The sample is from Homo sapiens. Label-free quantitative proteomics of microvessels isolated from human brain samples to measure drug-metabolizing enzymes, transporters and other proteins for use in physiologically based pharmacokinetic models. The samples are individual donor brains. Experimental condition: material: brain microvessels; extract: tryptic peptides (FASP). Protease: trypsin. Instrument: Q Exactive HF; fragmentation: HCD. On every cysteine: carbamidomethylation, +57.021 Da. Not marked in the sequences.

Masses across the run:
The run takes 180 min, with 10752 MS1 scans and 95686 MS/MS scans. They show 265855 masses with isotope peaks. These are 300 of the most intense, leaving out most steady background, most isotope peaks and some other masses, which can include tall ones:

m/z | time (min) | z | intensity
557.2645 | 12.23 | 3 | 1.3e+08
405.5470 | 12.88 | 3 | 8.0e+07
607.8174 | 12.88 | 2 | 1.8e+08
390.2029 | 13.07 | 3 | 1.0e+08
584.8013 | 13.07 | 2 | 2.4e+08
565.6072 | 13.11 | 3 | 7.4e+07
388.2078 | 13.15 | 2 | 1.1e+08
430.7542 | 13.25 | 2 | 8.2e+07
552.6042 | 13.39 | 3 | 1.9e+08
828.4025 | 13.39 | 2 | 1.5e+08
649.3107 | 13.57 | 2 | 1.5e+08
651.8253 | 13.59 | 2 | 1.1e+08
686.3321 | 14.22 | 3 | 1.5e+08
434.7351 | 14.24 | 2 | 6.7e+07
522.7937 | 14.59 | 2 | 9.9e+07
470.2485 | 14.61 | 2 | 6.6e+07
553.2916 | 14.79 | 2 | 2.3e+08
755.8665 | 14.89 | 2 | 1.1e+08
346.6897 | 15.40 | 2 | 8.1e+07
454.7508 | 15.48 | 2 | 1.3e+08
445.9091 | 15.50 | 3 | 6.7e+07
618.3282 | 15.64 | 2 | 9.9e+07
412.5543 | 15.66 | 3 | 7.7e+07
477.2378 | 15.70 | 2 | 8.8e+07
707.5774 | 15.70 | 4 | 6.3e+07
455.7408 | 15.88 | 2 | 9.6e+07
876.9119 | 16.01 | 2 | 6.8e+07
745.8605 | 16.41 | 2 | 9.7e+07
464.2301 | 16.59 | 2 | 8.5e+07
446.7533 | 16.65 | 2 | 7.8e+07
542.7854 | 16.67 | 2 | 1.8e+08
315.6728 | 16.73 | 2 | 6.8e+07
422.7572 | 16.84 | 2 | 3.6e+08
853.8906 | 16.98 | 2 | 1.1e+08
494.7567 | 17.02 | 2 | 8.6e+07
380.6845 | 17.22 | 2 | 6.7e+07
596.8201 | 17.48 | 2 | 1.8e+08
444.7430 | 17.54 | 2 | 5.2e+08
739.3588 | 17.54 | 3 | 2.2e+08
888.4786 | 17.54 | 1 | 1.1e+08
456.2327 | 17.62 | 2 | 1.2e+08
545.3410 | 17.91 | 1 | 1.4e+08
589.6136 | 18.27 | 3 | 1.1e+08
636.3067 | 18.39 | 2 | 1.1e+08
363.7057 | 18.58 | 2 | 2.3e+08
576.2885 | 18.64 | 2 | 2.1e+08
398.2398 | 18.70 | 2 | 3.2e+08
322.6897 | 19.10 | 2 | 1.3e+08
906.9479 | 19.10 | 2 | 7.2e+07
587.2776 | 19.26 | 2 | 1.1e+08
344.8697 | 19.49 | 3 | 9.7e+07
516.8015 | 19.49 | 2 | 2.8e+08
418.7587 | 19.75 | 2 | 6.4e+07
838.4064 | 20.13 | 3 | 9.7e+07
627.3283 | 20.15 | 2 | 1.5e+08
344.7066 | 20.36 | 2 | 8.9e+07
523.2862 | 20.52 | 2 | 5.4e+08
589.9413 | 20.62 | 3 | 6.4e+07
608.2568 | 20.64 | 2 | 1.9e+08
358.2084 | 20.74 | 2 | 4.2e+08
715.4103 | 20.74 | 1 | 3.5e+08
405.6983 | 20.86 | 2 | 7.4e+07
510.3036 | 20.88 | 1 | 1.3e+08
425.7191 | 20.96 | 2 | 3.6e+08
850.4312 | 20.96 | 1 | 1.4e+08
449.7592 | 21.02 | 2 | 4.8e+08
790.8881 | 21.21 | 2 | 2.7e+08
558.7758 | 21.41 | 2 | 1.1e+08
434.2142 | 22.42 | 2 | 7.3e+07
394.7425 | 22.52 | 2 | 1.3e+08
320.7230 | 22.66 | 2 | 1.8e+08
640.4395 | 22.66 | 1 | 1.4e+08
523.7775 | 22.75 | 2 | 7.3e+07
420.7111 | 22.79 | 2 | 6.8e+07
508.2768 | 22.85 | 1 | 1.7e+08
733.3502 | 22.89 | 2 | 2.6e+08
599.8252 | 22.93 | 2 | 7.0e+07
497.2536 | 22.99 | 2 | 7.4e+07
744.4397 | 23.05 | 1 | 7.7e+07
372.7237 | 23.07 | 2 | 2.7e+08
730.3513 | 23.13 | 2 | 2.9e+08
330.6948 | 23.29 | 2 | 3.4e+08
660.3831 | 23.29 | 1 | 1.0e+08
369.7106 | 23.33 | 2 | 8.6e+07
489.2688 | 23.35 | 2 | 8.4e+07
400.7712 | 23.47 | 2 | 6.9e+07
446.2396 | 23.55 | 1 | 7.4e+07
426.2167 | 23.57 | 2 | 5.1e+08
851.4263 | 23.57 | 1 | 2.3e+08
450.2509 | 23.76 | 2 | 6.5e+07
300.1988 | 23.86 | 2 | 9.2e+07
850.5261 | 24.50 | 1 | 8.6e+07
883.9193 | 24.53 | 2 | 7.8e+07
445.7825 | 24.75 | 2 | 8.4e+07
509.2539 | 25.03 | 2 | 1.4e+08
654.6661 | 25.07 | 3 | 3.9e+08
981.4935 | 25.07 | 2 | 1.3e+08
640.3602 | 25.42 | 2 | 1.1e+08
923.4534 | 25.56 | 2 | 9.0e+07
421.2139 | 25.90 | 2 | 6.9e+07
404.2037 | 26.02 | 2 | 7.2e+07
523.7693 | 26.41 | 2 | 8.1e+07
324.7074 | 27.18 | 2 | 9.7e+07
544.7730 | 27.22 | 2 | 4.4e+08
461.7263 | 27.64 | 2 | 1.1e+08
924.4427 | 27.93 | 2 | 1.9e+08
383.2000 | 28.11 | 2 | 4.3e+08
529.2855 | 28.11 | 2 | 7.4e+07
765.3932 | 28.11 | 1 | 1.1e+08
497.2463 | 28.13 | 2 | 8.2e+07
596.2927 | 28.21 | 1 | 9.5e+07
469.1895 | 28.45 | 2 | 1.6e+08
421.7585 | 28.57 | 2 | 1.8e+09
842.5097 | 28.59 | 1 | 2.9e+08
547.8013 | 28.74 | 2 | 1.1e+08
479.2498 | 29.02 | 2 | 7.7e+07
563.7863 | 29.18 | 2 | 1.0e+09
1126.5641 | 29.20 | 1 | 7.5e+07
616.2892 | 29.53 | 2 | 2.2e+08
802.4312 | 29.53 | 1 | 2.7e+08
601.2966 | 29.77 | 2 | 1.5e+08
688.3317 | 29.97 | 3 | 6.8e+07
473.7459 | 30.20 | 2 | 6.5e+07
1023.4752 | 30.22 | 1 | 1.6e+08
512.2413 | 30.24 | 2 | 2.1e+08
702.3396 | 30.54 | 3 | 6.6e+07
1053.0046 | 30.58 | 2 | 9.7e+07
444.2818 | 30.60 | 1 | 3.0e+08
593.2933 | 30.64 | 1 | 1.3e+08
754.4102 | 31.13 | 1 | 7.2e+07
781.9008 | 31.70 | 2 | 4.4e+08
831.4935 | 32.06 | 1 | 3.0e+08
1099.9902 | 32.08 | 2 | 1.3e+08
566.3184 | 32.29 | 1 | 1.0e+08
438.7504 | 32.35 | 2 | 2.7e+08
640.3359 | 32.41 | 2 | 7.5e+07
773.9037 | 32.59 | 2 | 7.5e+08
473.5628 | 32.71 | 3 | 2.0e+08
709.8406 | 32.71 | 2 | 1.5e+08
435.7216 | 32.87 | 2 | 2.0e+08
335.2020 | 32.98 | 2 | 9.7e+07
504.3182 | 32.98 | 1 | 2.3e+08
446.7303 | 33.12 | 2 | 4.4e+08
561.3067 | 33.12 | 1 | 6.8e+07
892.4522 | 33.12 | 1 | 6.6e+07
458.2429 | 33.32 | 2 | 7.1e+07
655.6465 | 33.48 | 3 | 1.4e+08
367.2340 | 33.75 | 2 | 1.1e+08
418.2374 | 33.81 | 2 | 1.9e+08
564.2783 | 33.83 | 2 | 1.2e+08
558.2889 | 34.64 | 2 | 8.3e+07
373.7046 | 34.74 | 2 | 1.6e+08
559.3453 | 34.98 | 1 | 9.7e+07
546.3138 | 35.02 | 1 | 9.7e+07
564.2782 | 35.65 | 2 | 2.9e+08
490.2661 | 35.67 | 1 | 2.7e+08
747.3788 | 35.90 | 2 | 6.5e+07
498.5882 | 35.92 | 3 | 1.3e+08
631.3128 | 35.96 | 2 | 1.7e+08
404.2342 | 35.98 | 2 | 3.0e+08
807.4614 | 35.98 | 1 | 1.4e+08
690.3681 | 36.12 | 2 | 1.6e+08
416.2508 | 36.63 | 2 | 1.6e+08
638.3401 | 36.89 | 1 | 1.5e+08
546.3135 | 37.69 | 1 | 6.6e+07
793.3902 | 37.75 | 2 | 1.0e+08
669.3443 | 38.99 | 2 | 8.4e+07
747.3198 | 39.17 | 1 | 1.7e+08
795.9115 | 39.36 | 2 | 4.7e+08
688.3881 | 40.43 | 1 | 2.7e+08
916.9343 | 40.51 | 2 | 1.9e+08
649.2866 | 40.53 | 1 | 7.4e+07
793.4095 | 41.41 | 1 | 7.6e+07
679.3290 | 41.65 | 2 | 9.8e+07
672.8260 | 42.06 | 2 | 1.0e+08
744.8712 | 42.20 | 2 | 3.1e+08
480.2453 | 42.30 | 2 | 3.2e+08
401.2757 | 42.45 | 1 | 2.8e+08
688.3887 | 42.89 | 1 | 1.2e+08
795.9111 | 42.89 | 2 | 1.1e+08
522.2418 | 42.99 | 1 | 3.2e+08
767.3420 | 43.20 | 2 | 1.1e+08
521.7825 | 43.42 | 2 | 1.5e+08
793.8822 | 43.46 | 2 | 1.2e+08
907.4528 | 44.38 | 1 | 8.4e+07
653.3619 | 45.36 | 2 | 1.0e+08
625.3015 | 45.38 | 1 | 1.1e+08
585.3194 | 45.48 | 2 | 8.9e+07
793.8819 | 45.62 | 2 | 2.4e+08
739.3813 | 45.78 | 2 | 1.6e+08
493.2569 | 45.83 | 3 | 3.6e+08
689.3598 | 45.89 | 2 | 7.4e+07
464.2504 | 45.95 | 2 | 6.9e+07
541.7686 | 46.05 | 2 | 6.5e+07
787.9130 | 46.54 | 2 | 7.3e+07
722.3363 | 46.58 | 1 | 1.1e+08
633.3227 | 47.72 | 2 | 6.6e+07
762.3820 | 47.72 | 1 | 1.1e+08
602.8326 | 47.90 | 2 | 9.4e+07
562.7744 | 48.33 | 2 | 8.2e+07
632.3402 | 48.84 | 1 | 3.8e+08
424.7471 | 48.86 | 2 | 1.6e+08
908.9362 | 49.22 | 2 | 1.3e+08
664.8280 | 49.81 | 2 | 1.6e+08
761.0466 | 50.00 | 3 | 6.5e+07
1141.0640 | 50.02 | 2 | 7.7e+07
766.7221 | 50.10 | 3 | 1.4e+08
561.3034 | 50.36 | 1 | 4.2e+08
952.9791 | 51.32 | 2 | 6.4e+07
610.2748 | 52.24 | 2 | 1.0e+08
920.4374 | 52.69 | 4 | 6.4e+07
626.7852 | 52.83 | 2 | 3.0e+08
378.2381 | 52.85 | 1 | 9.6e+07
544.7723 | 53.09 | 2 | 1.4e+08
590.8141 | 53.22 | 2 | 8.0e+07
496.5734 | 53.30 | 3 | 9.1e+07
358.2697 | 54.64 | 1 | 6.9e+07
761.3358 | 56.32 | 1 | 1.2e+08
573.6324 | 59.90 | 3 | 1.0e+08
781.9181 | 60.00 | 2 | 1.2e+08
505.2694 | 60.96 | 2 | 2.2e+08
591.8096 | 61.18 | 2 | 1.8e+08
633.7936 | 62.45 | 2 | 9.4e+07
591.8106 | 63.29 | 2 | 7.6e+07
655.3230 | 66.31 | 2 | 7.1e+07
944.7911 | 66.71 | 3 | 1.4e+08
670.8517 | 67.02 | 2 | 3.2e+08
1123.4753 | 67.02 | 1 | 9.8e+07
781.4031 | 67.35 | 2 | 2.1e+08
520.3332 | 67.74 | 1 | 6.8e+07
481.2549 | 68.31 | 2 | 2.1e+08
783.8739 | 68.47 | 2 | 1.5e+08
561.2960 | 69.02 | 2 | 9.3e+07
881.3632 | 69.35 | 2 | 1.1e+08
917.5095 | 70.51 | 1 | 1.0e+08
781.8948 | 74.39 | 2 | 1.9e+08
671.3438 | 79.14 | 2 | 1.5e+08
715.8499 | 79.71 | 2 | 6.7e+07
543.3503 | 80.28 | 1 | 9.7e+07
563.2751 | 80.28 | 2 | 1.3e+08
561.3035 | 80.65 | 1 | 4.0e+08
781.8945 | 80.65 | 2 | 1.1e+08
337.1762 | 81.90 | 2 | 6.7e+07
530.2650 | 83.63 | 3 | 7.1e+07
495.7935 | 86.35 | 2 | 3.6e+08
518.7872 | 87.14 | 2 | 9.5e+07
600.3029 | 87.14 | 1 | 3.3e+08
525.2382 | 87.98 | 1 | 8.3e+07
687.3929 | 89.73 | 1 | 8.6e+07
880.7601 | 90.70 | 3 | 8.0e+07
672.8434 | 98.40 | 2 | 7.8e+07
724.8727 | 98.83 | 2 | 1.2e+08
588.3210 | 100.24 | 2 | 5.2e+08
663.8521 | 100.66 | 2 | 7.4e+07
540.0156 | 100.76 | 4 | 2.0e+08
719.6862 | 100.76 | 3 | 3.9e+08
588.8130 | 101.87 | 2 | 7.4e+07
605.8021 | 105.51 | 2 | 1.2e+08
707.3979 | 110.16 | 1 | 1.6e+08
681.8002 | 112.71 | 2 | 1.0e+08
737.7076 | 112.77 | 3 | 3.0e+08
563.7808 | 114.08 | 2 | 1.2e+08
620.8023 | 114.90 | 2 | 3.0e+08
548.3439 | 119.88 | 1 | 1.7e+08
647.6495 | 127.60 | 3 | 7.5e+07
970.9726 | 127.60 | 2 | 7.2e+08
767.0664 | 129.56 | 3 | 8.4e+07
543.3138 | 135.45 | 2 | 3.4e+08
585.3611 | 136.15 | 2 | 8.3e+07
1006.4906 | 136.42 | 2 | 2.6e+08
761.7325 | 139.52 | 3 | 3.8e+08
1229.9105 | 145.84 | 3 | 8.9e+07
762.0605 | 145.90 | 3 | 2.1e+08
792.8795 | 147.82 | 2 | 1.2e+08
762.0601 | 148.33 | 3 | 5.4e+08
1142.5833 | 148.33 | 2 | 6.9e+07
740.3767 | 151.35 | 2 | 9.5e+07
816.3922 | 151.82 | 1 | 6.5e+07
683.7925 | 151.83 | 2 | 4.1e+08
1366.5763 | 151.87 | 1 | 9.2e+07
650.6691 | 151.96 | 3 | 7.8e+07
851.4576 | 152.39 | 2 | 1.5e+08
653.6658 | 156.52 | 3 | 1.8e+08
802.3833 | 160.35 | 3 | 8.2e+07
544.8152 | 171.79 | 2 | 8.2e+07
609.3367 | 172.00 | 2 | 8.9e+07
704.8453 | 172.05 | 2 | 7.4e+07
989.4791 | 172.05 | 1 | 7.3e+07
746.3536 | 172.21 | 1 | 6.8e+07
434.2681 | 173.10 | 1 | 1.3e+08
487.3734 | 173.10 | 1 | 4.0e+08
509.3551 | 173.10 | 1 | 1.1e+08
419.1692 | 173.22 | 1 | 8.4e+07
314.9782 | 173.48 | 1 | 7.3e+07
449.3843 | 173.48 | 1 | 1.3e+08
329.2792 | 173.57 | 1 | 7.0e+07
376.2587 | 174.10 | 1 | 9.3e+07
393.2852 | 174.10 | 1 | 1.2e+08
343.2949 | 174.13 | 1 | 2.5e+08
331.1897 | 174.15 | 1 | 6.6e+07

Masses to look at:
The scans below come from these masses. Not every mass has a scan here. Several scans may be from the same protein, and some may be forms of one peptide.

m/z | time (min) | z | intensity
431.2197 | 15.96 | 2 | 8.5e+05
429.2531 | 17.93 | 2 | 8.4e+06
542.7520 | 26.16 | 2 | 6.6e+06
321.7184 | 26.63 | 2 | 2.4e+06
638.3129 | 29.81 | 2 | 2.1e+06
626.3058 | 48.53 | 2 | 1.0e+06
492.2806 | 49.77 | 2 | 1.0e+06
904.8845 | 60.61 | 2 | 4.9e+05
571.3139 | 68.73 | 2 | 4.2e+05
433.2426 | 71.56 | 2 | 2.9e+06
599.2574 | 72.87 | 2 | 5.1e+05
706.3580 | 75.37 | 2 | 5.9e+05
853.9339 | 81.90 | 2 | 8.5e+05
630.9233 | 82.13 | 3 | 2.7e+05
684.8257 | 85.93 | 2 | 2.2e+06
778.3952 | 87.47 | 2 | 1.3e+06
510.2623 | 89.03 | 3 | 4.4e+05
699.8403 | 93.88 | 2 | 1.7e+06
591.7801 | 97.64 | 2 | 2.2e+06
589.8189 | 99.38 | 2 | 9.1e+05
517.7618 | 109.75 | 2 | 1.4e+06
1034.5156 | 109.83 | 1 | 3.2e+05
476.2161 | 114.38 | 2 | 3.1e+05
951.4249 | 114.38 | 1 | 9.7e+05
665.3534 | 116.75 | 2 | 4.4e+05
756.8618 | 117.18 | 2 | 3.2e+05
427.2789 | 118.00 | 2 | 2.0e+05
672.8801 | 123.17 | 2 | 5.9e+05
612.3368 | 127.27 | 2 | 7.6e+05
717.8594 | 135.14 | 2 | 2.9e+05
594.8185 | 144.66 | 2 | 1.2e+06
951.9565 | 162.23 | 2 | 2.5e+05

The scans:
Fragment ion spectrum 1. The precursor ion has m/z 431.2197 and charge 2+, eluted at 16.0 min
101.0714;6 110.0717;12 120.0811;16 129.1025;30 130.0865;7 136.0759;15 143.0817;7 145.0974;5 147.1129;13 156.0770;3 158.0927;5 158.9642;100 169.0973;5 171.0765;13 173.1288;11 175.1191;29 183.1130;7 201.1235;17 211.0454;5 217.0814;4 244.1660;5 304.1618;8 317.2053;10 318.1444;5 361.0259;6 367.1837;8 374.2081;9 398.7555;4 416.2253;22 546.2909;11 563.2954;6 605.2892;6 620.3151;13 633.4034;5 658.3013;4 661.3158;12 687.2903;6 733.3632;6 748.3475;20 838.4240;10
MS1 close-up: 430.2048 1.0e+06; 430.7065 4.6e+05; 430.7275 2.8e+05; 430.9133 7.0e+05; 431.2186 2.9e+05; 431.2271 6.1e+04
Annotated peaks: 175.1191 (y1), 304.1618 (y2), 546.2909 (y4), 661.3158 (y5), 748.3475 (y6), 201.1235 (b2), 158.0927 (y1-NH3), 183.1130 (b2-H2O), 173.1288 (a2)
Suggested sequence: LSDIEER
How sure: 50%
Alternatives: ISDLEER [50%]
Mass alone cannot separate the I and L versions.

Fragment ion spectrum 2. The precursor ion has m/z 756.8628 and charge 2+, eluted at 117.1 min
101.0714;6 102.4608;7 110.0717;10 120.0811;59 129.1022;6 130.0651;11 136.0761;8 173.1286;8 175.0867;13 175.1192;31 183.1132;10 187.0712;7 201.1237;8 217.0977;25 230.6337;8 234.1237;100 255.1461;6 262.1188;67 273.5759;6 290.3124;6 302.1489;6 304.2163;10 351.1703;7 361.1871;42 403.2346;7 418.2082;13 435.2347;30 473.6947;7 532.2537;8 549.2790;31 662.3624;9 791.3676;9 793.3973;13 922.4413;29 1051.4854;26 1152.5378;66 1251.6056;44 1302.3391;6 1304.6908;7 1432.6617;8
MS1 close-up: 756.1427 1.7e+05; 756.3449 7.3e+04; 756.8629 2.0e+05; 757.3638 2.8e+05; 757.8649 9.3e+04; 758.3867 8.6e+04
Annotated peaks: 175.1192 (y1), 435.2347 (y3), 549.2790 (y4), 662.3624 (y5), 793.3973 (y6), 922.4413 (y7), 1051.4854 (y8), 1152.5378 (y9), 1251.6056 (y10), 262.1188 (b2), 361.1871 (b3), 418.2082 (y3-NH3), 532.2537 (y4-NH3), 234.1237 (a2), 173.1286 (internal VT-CO), 183.1132 (internal VT-H2O), 201.1237 (internal VT), 120.0811 (imm(F)), 136.0761 (imm(Y))
Suggested sequence: NFVTEEMINPYR
How sure: 99%

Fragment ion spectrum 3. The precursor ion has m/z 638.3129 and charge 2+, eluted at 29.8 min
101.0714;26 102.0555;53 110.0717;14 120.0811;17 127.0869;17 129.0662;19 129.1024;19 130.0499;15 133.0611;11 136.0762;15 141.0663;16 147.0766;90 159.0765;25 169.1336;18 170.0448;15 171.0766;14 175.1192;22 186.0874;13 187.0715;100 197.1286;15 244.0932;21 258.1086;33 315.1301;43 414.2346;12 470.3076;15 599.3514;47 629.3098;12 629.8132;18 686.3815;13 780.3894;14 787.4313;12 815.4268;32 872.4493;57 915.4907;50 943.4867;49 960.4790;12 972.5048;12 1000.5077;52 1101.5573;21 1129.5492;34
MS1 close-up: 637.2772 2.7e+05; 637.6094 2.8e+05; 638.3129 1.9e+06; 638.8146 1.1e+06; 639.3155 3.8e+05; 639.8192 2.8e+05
Annotated peaks: 147.0766 (y2), 470.3076 (b4), 599.3514 (b5), 686.3815 (b6), 815.4268 (b7), 872.4493 (b8), 943.4867 (b9), 1000.5077 (b10), 1129.5492 (b11), 129.0662 (y2-H2O), 258.1086 (y3-H2O), 315.1301 (y4-H2O), 787.4313 (a7), 915.4907 (a9), 1101.5573 (a11), 629.3098 (p-H2O++), 159.0765 (internal EG-CO), 186.0874 (internal GAG), 187.0715 (internal EG), 244.0932 (internal GEG), 102.0555 (imm(E)), 629.8132 (p-H2O++ iso1)
Suggested sequence: RLSLESEGAGEGA
How sure: 99%

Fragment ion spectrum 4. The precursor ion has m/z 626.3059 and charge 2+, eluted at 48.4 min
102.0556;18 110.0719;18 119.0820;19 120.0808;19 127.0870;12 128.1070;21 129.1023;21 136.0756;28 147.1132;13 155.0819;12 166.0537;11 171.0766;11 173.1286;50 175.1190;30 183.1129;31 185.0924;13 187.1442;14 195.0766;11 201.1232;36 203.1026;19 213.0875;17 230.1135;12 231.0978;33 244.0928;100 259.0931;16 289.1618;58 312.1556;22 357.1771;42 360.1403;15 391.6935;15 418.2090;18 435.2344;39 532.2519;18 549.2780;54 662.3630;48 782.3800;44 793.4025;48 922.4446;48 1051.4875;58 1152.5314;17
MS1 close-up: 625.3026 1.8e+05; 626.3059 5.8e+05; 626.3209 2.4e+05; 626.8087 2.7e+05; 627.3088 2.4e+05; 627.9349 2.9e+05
Compared with scan 2, this peptide measures about 261.11 Da lighter. Recurring here: that scan's y1, y3, y4, y5, y6, y7, y8 and y9.
Annotated peaks: 175.1190 (y1), 435.2344 (y3), 549.2780 (y4), 662.3630 (y5), 793.4025 (y6), 922.4446 (y7), 1051.4875 (y8), 1152.5314 (y9), 201.1232 (b2), 418.2090 (y3-NH3), 532.2519 (y4-NH3), 183.1129 (b2-H2O), 312.1556 (b3-H2O), 173.1286 (a2), 203.1026 (internal TE-CO), 213.0875 (internal TE-H2O), 231.0978 (internal TE), 259.0931 (internal EE), 360.1403 (internal TEE), 102.0556 (imm(E)), 136.0756 (imm(Y))
Suggested sequence: VTEEMINPYR
How sure: 99%

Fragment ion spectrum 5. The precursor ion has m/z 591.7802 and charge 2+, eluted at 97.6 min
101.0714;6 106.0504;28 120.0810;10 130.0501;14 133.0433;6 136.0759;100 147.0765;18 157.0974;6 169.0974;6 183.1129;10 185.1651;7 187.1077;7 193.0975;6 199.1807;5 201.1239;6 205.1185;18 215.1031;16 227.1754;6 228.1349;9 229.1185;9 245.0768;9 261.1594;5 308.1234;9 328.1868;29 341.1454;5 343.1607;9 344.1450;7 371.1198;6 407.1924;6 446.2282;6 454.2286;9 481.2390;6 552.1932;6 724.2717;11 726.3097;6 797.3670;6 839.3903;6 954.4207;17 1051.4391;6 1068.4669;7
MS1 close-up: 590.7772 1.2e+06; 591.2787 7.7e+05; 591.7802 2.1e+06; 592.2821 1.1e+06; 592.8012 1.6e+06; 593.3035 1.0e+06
Annotated peaks: 106.0504 (y1), 205.1185 (y2), 215.1031 (b2), 328.1868 (b3), 407.1924 (y4-H2O), 797.3670 (b8-H2O), 187.1077 (a2), 201.1239 (internal DL-CO), 229.1185 (internal DL), 245.0768 (internal DE), 308.1234 (internal SGY), 344.1450 (internal VDE), 136.0759 (imm(Y))
Suggested sequence: VDLVDESGYVS
How sure: 70%
Alternatives: something unlisted [30%]

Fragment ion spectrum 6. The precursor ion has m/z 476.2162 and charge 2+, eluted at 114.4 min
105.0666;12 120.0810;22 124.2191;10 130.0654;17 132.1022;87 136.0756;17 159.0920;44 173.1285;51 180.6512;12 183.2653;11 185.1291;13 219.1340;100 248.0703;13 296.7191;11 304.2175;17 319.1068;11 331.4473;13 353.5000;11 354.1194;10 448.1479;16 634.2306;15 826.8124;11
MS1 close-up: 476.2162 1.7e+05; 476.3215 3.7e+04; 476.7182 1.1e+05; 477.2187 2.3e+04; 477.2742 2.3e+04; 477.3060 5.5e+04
Annotated peaks: 132.1022 (y1), 219.1340 (y2), 248.0703 (b2), 319.1068 (b3), 448.1479 (b4), 634.2306 (b5), 159.0920 (imm(W))
Suggested sequence: SCAEWVSL
How sure: 99%

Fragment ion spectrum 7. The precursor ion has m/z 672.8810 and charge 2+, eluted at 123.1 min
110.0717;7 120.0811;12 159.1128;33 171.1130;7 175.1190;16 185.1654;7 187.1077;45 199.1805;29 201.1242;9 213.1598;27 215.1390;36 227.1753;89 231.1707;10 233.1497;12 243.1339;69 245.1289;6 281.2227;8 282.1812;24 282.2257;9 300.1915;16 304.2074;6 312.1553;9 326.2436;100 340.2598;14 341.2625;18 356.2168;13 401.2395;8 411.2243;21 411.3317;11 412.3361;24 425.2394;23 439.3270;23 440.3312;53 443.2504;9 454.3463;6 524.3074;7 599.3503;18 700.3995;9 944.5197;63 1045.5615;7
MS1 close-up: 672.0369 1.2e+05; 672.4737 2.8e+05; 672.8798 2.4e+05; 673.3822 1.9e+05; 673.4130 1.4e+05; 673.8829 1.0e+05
Annotated peaks: 175.1190 (y1), 599.3503 (y5), 700.3995 (y6), 944.5197 (y8), 1045.5615 (y9), 187.1077 (b2), 300.1915 (b3), 401.2395 (b4), 282.1812 (b3-H2O), 159.1128 (a2), 425.2394 (internal PVID), 120.0811 (imm(F))
Suggested sequence: SVLTPFTPVIDR
How sure: 99%

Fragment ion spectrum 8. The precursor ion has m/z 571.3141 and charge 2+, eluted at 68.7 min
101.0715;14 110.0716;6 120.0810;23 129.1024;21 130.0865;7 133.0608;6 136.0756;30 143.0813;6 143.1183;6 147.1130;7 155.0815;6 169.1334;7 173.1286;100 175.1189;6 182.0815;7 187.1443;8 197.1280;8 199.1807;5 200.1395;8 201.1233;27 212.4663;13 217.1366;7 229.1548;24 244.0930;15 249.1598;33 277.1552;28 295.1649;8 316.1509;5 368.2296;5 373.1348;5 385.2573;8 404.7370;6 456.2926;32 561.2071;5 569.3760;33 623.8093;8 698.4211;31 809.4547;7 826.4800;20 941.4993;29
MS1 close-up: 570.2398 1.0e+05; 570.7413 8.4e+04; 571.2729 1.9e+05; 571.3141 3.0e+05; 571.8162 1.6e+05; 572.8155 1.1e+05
Annotated peaks: 229.1548 (y2), 385.2573 (y3), 456.2926 (y4), 569.3760 (y5), 698.4211 (y6), 826.4800 (y7), 941.4993 (y8), 201.1233 (b2), 316.1509 (b3), 368.2296 (y3-NH3), 809.4547 (y7-NH3), 404.7370 (y7-H2O++), 173.1286 (a2), 244.0930 (internal DQ), 373.1348 (internal DQE), 101.0715 (imm(Q))
Suggested sequence: SLDQEIARPL
How sure: 99%

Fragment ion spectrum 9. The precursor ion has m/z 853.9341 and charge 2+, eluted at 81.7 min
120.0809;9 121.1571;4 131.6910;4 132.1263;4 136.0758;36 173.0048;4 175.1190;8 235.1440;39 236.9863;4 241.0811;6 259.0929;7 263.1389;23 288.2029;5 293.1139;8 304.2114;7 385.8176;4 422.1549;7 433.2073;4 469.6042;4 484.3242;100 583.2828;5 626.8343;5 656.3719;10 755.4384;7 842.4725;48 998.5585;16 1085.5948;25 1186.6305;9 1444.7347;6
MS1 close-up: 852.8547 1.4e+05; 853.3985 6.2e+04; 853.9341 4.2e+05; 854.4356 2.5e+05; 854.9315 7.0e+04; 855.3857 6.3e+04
Annotated peaks: 175.1190 (y1), 288.2029 (y2), 484.3242 (y4), 656.3719 (y6), 755.4384 (y7), 842.4725 (y8), 998.5585 (y10), 1085.5948 (y11), 1444.7347 (y14), 263.1389 (b2), 235.1440 (a2), 241.0811 (internal EE-H2O), 259.0929 (internal EE), 293.1139 (internal YE), 422.1549 (internal YEE), 136.0758 (imm(Y))
Suggested sequence: VYEETSGVSVGDPVLR
How sure: 99%

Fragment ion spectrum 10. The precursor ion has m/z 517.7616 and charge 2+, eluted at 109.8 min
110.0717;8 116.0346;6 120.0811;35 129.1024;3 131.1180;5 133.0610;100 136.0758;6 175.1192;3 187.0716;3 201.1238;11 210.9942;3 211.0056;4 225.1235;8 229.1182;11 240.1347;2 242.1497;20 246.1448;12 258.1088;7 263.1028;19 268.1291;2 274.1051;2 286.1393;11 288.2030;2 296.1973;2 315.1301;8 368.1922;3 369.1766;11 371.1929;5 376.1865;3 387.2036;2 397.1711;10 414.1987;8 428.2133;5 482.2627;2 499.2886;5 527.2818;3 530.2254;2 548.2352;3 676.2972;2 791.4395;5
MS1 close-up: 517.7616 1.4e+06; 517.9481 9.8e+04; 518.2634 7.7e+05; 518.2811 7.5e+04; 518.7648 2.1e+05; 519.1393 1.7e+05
Annotated peaks: 133.0610 (y1), 246.1448 (y2), 242.1497 (b2), 371.1929 (b3), 428.2133 (b4), 527.2818 (b5), 116.0346 (y1-NH3), 229.1182 (y2-NH3), 225.1235 (b2-NH3), 499.2886 (a5), 187.0716 (internal EG), 258.1088 (internal QE), 263.1028 (internal FD), 268.1291 (internal EGV-H2O), 286.1393 (internal EGV), 315.1301 (internal QEG), 376.1865 (internal FDI), 414.1987 (internal QEGV), 120.0811 (imm(F))
Suggested sequence: IQEGVFDIN
How sure: 99%

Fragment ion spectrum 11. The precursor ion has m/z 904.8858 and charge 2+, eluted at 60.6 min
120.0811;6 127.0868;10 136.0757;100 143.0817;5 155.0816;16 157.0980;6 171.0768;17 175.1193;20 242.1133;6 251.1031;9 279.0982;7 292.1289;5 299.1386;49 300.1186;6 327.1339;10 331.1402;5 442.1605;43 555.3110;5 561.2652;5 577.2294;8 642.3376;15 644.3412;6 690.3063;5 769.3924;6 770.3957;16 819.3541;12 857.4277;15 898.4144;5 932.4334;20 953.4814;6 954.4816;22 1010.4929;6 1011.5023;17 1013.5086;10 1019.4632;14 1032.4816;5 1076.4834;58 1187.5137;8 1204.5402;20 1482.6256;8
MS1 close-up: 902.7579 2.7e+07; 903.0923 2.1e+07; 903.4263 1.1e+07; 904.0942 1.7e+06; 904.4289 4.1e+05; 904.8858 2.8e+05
Annotated peaks: 175.1193 (y1), 561.2652 (y4), 690.3063 (y5), 819.3541 (y6), 932.4334 (y7), 1019.4632 (y8), 1076.4834 (y9), 1204.5402 (y10), 1482.6256 (y12), 327.1339 (b2), 442.1605 (b3), 1187.5137 (y10-NH3), 299.1386 (a2), 251.1031 (internal YD-CO), 279.0982 (internal YD), 292.1289 (internal YQ), 136.0757 (imm(Y))
Suggested sequence: YYDYQGSLEEQEER
How sure: 99%

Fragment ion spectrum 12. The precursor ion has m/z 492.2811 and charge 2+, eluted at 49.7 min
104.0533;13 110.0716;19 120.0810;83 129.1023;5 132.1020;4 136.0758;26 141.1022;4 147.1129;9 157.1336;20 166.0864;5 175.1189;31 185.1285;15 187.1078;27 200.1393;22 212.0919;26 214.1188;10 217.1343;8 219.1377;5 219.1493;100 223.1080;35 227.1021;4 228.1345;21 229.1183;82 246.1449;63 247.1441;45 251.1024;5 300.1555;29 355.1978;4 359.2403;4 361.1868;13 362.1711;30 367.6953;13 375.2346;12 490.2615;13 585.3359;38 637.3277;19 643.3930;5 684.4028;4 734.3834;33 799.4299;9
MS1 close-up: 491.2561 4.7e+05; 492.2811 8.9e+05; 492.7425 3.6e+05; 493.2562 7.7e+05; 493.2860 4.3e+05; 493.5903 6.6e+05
Annotated peaks: 175.1189 (y1), 359.2403 (y3), 585.3359 (y5), 684.4028 (y6), 799.4299 (y7), 185.1285 (b2), 300.1555 (b3), 157.1336 (a2)
Suggested sequence: LADVPELAR
How sure: 99%

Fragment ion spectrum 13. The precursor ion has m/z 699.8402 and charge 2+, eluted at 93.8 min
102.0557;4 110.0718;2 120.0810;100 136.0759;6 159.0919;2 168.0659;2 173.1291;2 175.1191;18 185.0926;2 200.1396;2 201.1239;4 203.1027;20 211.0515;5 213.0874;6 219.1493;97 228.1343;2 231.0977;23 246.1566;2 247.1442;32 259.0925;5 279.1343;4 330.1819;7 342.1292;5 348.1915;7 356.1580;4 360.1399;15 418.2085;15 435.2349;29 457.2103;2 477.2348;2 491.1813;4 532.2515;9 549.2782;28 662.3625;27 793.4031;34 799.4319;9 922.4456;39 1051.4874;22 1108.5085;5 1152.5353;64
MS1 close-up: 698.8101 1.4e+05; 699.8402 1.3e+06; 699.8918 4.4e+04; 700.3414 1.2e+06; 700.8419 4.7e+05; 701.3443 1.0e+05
Compared with scan 2, this peptide measures about 114.05 Da lighter. The peaks in common include scan 2's y1, y3, y4, y5, y6, y7, y8 and y9. Shifted by that mass: that scan's b3 to 247.1442 (b2 here).
Annotated peaks: 175.1191 (y1), 435.2349 (y3), 549.2782 (y4), 662.3625 (y5), 793.4031 (y6), 922.4456 (y7), 1051.4874 (y8), 1152.5353 (y9), 247.1442 (b2), 348.1915 (b3), 477.2348 (b4), 418.2085 (y3-NH3), 532.2515 (y4-NH3), 330.1819 (b3-H2O), 219.1493 (a2), 173.1291 (internal VT-CO), 200.1396 (internal IN-CO), 201.1239 (internal VT), 203.1027 (internal TE-CO), 213.0874 (internal TE-H2O), 228.1343 (internal IN), 231.0977 (internal TE), 259.0925 (internal EE), 342.1292 (internal TEE-H2O), 360.1399 (internal TEE), 491.1813 (internal TEEM), 102.0557 (imm(E)), 120.0810 (imm(F)), 136.0759 (imm(Y))
Suggested sequence: FVTEEMINPYR
How sure: 99%

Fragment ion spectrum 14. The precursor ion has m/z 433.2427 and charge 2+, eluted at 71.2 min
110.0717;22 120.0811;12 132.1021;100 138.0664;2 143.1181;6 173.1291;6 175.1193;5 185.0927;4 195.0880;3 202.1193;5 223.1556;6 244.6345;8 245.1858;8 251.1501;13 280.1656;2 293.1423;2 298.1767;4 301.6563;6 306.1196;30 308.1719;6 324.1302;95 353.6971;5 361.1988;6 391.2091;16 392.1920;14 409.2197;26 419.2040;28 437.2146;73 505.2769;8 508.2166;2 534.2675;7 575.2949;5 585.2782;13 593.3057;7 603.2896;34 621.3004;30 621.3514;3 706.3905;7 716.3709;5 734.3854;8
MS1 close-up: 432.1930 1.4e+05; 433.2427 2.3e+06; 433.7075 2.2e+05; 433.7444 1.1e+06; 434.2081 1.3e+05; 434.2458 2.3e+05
Annotated peaks: 132.1021 (y1), 245.1858 (y2), 324.1302 (b3), 437.2146 (b4), 534.2675 (b5), 621.3004 (b6), 734.3854 (b7), 306.1196 (b3-H2O), 419.2040 (b4-H2O), 603.2896 (b6-H2O), 716.3709 (b7-H2O), 409.2197 (a4), 593.3057 (a6), 706.3905 (a7), 185.0927 (internal PS), 195.0880 (internal GH), 223.1556 (internal HL-CO), 251.1501 (internal HL), 280.1656 (internal LPS-H2O), 298.1767 (internal LPS), 308.1719 (internal GHL), 110.0717 (imm(H))
Suggested sequence: EGHLPSIL
How sure: 98%

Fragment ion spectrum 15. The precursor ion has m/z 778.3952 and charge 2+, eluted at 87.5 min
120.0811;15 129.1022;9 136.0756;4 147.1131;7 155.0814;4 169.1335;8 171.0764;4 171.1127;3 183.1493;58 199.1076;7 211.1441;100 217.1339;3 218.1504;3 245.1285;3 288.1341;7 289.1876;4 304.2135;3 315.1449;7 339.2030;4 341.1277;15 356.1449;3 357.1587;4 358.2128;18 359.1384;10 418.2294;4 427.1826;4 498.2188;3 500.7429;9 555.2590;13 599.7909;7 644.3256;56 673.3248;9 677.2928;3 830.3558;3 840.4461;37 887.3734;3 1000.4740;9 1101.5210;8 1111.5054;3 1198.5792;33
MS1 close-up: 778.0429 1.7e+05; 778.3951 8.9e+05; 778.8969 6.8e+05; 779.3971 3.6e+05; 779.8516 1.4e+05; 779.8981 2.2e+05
Annotated peaks: 147.1131 (y1), 218.1504 (y2), 289.1876 (y3), 418.2294 (y4), 644.3256 (y6), 840.4461 (y8), 1000.4740 (y9), 500.7429 (y9++), 1101.5210 (y10), 1198.5792 (y11), 599.7909 (y11++), 673.3248 (y12++), 211.1441 (b2), 358.2128 (b3), 129.1022 (y1-H2O), 183.1493 (a2), 171.1127 (internal PT-CO), 199.1076 (internal PT), 217.1339 (internal FP-CO), 245.1285 (internal FP), 341.1277 (internal PTC-H2O), 356.1449 (internal PEE), 357.1587 (internal CPV), 359.1384 (internal PTC), 427.1826 (internal PEEA), 498.2188 (internal PEEAA), 555.2590 (internal PTCPV), 120.0811 (imm(F))
Suggested sequence: PLFPTCPVPEEAAK
How sure: 99%

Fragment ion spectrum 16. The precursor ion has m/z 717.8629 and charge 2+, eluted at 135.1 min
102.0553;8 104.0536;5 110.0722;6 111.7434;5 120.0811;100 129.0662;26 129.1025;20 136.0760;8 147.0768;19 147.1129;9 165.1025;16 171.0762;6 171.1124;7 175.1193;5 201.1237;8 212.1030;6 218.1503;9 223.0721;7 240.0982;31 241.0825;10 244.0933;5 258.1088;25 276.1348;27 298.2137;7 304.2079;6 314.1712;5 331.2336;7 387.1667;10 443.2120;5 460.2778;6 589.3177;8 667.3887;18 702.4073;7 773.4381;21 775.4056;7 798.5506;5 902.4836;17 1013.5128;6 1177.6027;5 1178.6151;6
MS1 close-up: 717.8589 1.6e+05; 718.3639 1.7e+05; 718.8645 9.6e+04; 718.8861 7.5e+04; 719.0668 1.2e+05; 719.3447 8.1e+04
Annotated peaks: 147.1129 (y1), 218.1503 (y2), 331.2336 (y3), 460.2778 (y4), 589.3177 (y5), 702.4073 (y6), 773.4381 (y7), 902.4836 (y8), 1177.6027 (y10), 258.1088 (b2), 129.1025 (y1-H2O), 201.1237 (y2-NH3), 1013.5128 (y9-NH3), 240.0982 (b2-H2O), 241.0825 (b2-NH3), 387.1667 (b3-H2O), 102.0553 (a1), 276.1348 (internal QF), 314.1712 (internal EAL), 443.2120 (internal EALE), 120.0811 (imm(F)), 1178.6151 (y10 iso1)
Suggested sequence: EQFQEALEELAK
How sure: 99%

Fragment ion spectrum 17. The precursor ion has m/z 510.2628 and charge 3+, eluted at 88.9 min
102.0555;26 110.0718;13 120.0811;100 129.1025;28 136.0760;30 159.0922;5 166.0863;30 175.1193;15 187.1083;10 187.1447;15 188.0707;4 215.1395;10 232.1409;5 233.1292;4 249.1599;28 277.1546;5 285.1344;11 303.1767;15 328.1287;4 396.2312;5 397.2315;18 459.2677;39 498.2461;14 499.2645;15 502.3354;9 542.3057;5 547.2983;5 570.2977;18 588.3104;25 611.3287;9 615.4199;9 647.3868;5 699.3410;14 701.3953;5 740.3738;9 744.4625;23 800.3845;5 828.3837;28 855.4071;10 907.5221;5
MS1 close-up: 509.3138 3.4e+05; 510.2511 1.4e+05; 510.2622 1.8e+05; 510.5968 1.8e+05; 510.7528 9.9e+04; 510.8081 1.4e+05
Annotated peaks: 175.1193 (y1), 232.1409 (y2), 303.1767 (y3), 459.2677 (y5), 588.3104 (y6), 701.3953 (y7), 499.2645 (b4), 570.2977 (b5), 699.3410 (b6), 828.3837 (b7), 542.3057 (a5), 800.3845 (a7), 102.0555 (imm(E))
Suggested sequence: RDNLAEELEGVAGR
How sure: 99%

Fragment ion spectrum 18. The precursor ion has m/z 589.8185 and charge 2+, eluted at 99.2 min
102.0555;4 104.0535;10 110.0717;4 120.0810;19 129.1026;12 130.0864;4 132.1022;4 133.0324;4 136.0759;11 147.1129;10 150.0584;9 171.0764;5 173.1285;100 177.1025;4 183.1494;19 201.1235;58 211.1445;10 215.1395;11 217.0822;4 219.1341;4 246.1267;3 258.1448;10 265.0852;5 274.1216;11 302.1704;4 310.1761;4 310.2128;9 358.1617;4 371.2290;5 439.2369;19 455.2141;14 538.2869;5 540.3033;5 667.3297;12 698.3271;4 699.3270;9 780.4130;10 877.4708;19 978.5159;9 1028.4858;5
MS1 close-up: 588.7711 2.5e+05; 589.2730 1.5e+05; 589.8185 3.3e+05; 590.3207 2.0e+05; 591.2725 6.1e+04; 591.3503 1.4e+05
Annotated peaks: 147.1129 (y1), 310.1761 (y2), 538.2869 (y4), 667.3297 (y5), 780.4130 (y6), 877.4708 (y7), 439.2369 (y7++), 978.5159 (y8), 201.1235 (b2), 302.1704 (b3), 129.1026 (y1-H2O), 130.0864 (y1-NH3), 173.1285 (a2), 183.1494 (internal PL-CO), 211.1445 (internal PL), 215.1395 (internal IT), 358.1617 (internal LED), 455.2141 (internal PLED), 102.0555 (imm(E)), 136.0759 (imm(Y))
Suggested sequence: SITPLEDLYK
How sure: 99%

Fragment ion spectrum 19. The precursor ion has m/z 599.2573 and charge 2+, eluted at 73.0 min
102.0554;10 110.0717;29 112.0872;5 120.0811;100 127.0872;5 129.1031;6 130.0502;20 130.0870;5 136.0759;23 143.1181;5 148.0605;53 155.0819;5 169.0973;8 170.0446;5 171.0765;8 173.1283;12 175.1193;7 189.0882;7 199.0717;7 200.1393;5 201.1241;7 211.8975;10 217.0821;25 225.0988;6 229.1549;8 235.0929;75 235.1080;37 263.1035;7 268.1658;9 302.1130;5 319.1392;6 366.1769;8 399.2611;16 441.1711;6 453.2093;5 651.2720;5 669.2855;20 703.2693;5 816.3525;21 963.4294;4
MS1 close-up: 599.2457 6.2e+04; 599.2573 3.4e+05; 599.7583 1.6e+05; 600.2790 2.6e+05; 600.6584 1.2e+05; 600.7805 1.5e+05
Annotated peaks: 148.0605 (y1), 235.0929 (y2), 366.1769 (b3), 453.2093 (b4), 669.2855 (b6), 816.3525 (b7), 963.4294 (b8), 130.0502 (y1-H2O), 217.0821 (y2-H2O), 651.2720 (b6-H2O), 201.1241 (a2), 171.0765 (internal ST-H2O), 189.0882 (internal ST), 225.0988 (internal HS), 235.1080 (internal FS), 263.1035 (internal DF), 441.1711 (internal DHST), 102.0554 (imm(E)), 110.0717 (imm(H)), 120.0811 (imm(F))
Suggested sequence: LDHSTDFFSE
How sure: 99%

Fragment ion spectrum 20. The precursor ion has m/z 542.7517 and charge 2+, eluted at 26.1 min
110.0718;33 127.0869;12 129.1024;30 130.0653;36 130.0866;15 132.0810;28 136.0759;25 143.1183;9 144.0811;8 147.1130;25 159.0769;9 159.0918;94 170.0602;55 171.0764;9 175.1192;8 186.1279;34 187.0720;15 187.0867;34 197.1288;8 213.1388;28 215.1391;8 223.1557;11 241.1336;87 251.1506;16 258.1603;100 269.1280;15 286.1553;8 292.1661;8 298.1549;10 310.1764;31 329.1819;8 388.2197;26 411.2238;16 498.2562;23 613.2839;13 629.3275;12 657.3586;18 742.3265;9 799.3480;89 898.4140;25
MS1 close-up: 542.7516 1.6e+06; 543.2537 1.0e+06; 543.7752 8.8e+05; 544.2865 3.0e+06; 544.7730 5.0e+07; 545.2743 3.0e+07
Annotated peaks: 147.1130 (y1), 310.1764 (y2), 411.2238 (y3), 498.2562 (y4), 613.2839 (y5), 742.3265 (y6), 799.3480 (y7), 898.4140 (y8), 286.1553 (b2), 129.1024 (y1-H2O), 130.0866 (y1-NH3), 292.1661 (y2-H2O), 258.1603 (a2), 159.0769 (internal GE-CO), 187.0720 (internal GE), 136.0759 (imm(Y)), 159.0918 (imm(W))
Suggested sequence: WVGEDSTYK
How sure: 99%

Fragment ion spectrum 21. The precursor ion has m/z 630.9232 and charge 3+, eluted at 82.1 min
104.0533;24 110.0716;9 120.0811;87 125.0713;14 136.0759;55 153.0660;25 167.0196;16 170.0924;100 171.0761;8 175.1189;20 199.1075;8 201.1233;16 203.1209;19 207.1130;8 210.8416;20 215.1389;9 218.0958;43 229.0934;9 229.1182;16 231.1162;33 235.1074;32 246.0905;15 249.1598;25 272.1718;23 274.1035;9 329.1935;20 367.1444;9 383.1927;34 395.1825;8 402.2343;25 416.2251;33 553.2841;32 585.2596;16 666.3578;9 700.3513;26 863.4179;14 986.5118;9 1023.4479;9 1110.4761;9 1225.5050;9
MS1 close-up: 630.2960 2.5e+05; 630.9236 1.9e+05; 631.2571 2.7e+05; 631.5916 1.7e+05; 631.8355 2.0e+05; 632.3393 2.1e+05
Annotated peaks: 175.1189 (y1), 272.1718 (y2), 329.1935 (y3), 416.2251 (y4), 553.2841 (y5), 700.3513 (y6), 863.4179 (y7), 1023.4479 (y8), 1110.4761 (y9), 1225.5050 (y10), 246.0905 (b2), 218.0958 (a2), 274.1035 (internal DGT), 104.0533 (imm(M)), 110.0716 (imm(H)), 120.0811 (imm(F)), 136.0759 (imm(Y))
Suggested sequence: NMFDGTDSCYFHSGPR
How sure: 99%

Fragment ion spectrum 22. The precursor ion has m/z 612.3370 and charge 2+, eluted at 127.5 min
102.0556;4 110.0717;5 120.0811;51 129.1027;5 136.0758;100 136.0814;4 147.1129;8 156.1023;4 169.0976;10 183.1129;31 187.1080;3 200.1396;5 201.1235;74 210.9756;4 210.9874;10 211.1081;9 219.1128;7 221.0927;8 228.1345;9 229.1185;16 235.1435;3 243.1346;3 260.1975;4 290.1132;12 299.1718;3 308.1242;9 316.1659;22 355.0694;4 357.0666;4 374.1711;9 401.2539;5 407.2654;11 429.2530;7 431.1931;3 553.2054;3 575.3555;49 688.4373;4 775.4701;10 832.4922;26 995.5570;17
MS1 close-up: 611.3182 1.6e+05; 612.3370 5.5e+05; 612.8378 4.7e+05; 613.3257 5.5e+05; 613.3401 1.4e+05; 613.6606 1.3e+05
Annotated peaks: 147.1129 (y1), 260.1975 (y2), 407.2654 (y3), 575.3555 (y5), 688.4373 (y6), 775.4701 (y7), 832.4922 (y8), 995.5570 (y9), 229.1185 (b2), 129.1027 (y1-H2O), 211.1081 (b2-H2O), 374.1711 (b3-H2O), 431.1931 (b4-H2O), 102.0556 (a1), 201.1235 (a2), 169.0976 (internal PA), 219.1128 (internal AF), 221.0927 (internal YG), 290.1132 (internal YGS-H2O), 308.1242 (internal YGS), 316.1659 (internal PAF), 429.2530 (internal LPAF), 120.0811 (imm(F)), 136.0758 (imm(Y))
Suggested sequence: EVYGSLPAFLK
How sure: 99%

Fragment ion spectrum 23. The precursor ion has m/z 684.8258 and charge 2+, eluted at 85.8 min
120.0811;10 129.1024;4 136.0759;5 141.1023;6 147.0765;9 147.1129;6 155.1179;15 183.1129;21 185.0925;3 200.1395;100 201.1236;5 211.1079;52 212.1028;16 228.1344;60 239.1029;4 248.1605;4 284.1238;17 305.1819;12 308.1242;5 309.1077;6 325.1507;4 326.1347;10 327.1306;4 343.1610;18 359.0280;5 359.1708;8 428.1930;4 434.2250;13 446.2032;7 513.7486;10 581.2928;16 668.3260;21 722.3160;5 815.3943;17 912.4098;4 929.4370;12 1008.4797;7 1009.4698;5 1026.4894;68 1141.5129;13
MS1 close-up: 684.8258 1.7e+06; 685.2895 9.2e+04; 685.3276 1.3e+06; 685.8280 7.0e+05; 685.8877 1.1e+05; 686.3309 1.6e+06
Annotated peaks: 147.1129 (y1), 248.1605 (y2), 305.1819 (y3), 434.2250 (y4), 581.2928 (y5), 668.3260 (y6), 815.3943 (y7), 929.4370 (y8), 1026.4894 (y9), 513.7486 (y9++), 1141.5129 (y10), 228.1344 (b2), 343.1610 (b3), 129.1024 (y1-H2O), 912.4098 (y8-NH3), 1008.4797 (y9-H2O), 1009.4698 (y9-NH3), 211.1079 (b2-NH3), 325.1507 (b3-H2O), 326.1347 (b3-NH3), 200.1395 (a2), 212.1028 (internal PN), 327.1306 (internal DPN), 359.1708 (internal PNF), 446.2032 (internal PNFS), 722.3160 (internal PNFSFE), 120.0811 (imm(F))
Suggested sequence: NLDPNFSFEGTK
How sure: 99%

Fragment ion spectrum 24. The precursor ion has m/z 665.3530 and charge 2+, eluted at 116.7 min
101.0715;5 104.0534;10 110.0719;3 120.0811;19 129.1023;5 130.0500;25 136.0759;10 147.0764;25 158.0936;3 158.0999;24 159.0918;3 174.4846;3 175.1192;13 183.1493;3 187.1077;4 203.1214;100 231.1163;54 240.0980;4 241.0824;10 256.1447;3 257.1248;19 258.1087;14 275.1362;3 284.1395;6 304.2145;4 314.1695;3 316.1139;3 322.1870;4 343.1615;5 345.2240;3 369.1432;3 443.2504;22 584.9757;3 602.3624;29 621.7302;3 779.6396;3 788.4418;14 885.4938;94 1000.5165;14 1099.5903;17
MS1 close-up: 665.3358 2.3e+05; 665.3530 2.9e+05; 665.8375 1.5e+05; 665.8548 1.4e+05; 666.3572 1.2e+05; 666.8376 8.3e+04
Annotated peaks: 175.1192 (y1), 345.2240 (y3), 602.3624 (y6), 788.4418 (y7), 885.4938 (y8), 443.2504 (y8++), 1000.5165 (y9), 1099.5903 (y10), 231.1163 (b2), 158.0936 (y1-NH3), 203.1214 (a2), 256.1447 (internal PW-CO), 284.1395 (internal PW), 314.1695 (internal VVD), 104.0534 (imm(M)), 159.0918 (imm(W))
Suggested sequence: MVVDPWGTVVAR
How sure: 99%

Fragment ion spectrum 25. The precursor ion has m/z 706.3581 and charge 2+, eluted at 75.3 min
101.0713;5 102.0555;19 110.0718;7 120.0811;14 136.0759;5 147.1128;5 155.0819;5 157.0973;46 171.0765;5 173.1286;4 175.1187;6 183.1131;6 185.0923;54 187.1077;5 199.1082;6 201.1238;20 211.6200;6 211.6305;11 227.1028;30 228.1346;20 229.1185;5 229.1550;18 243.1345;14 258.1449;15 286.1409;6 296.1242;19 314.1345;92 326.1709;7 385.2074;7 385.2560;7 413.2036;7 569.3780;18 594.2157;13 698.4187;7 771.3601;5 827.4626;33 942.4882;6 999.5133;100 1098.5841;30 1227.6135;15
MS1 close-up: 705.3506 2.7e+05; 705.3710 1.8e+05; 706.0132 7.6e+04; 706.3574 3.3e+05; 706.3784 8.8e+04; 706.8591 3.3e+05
Annotated peaks: 229.1550 (y2), 385.2560 (y3), 569.3780 (y5), 698.4187 (y6), 827.4626 (y7), 942.4882 (y8), 999.5133 (y9), 1098.5841 (y10), 1227.6135 (y11), 185.0923 (b2), 314.1345 (b3), 413.2036 (b4), 296.1242 (b3-H2O), 157.0973 (a2), 286.1409 (a3), 385.2074 (a4), 199.1082 (internal PE-CO), 201.1238 (internal EV-CO), 227.1028 (internal PE), 229.1185 (internal EV), 326.1709 (internal PEV), 102.0555 (imm(E))
Suggested sequence: SPEVGDEEALRPL
How sure: 99%

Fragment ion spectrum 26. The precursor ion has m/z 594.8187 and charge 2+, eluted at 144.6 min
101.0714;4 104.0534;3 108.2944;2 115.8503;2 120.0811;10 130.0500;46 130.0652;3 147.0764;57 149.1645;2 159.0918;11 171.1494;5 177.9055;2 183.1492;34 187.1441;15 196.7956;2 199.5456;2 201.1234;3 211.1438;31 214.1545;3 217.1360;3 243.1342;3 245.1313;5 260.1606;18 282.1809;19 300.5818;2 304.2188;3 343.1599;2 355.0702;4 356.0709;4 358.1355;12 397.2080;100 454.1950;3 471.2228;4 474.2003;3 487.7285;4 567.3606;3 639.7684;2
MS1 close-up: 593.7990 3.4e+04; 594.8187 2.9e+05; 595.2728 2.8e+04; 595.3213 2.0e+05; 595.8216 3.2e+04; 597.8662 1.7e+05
Annotated peaks: 147.0764 (y1), 260.1606 (y2), 243.1342 (b2), 474.2003 (b4), 130.0500 (y1-NH3), 101.0714 (imm(Q))
Suggested sequence: ELACEVKVLQ
How sure: 35%
Alternatives: something unlisted [65%]

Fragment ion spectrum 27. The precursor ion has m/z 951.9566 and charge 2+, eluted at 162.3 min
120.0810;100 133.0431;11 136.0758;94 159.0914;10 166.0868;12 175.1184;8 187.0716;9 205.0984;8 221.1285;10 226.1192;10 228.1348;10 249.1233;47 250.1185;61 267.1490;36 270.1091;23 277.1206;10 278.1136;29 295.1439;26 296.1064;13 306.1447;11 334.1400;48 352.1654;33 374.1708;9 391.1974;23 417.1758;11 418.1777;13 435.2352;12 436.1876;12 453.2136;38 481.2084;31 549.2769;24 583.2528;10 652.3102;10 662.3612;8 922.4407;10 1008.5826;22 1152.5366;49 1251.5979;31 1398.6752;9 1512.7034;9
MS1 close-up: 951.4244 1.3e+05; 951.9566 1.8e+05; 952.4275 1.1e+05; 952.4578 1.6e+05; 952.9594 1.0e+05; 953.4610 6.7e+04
Compared with scan 2, this peptide measures about 390.19 Da heavier. The peaks in common include scan 2's y1, y3, y4, y5, y7, y9 and y10. Shifted by that mass: scan 2's b2 to 652.3102 (b5 here).
Annotated peaks: 175.1184 (y1), 435.2352 (y3), 549.2769 (y4), 662.3612 (y5), 922.4407 (y7), 1152.5366 (y9), 1251.5979 (y10), 1398.6752 (y11), 1512.7034 (y12), 278.1136 (b2), 391.1974 (b3), 652.3102 (b5), 453.2136 (y7-NH3++), 374.1708 (b3-NH3), 250.1185 (a2), 228.1348 (internal LN), 120.0810 (imm(F)), 136.0758 (imm(Y))
Suggested sequence: NYLNFVTEEMINPYR
How sure: 99%

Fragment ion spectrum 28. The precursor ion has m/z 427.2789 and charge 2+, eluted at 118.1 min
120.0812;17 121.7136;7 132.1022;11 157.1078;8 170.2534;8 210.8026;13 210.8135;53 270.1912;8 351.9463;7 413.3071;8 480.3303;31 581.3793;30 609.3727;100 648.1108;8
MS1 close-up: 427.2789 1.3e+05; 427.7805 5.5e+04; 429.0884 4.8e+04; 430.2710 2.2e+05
Annotated peaks: 132.1022 (y1), 270.1912 (b2), 480.3303 (b4), 609.3727 (b5), 581.3793 (a5)
Suggested sequence: RLPLEIL
How sure: 95%

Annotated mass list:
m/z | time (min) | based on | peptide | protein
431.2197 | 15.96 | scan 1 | LSDIEER (I or L uncertain) | MYH10 (or a close relative)
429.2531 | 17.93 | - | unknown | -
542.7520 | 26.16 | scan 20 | WVGEDSTYK | RPL15
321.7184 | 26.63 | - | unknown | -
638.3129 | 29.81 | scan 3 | RLSLESEGAGEGA | TPPP
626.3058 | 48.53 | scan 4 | VTEEMINPYR | SLC7A5
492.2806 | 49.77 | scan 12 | LADVPELAR | GBE1
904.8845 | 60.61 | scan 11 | YYDYQGSLEEQEER | ADD3
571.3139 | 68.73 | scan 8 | SLDQEIARPL | NES
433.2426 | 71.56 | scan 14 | EGHLPSIL | SLC7A5 (or a close relative)
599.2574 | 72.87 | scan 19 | LDHSTDFFSE | GBE1
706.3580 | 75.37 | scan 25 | SPEVGDEEALRPL | NES
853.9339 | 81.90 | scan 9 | VYEETSGVSVGDPVLR | ATP6V1A
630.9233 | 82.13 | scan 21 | NMFDGTDSCYFHSGPR | GBE1
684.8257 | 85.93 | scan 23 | NLDPNFSFEGTK | SLC7A5
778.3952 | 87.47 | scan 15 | PLFPTCPVPEEAAK | SLC7A5 (or a close relative)
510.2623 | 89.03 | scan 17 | RDNLAEELEGVAGR | NES
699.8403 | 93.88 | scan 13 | FVTEEMINPYR | SLC7A5
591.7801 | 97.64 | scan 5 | VDLVDESGYVS (uncertain) | TPPP, if the peptide is right
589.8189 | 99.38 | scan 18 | SITPLEDLYK | GDI2
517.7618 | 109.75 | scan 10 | IQEGVFDIN | RAB2A
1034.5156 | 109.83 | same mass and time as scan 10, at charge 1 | IQEGVFDIN | RAB2A
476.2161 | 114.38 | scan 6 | SCAEWVSL | ATP5PD
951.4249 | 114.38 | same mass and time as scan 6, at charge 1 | SCAEWVSL | ATP5PD
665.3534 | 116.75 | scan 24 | MVVDPWGTVVAR | NIT1
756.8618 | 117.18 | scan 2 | NFVTEEMINPYR | SLC7A5
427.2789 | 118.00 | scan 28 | RLPLEIL | PLCB1 (or a close relative)
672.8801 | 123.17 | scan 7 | SVLTPFTPVIDR | GBE1
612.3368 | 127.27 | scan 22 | EVYGSLPAFLK | SLC7A5
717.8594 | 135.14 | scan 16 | EQFQEALEELAK | TPPP
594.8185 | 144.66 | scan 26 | ELACEVKVLQ (only a guess) | MYH10, if the peptide is right
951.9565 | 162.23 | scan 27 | NYLNFVTEEMINPYR | SLC7A5

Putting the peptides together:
- Scans 2, 4, 13, 14, 15, 22, 23 and 27: 8 peptides of Large neutral amino acids transporter small subunit 1 (SLC7A5, Q01650). These scans cover residues 122-132, 159-172, 226-237, 258-272 and 356-363 of its 507 residues. 2 of the peptides could also come from a close relative.
- Scans 3 and 16: 2 peptides of Tubulin polymerization-promoting protein (TPPP, O94811). These scans cover residues 30-42 and 114-125 of its 219 residues. Scan 5 may belong here too.
- Scans 7, 12, 19 and 21: 4 peptides of 1,4-alpha-glucan-branching enzyme (GBE1, Q04446). These scans cover residues 22-30, 301-316, 504-515 and 663-672 of its 702 residues.
- Scans 8, 17 and 25: 3 peptides of Nestin (NES, P48681). These scans cover residues 81-94, 680-692 and 790-799 of its 1621 residues.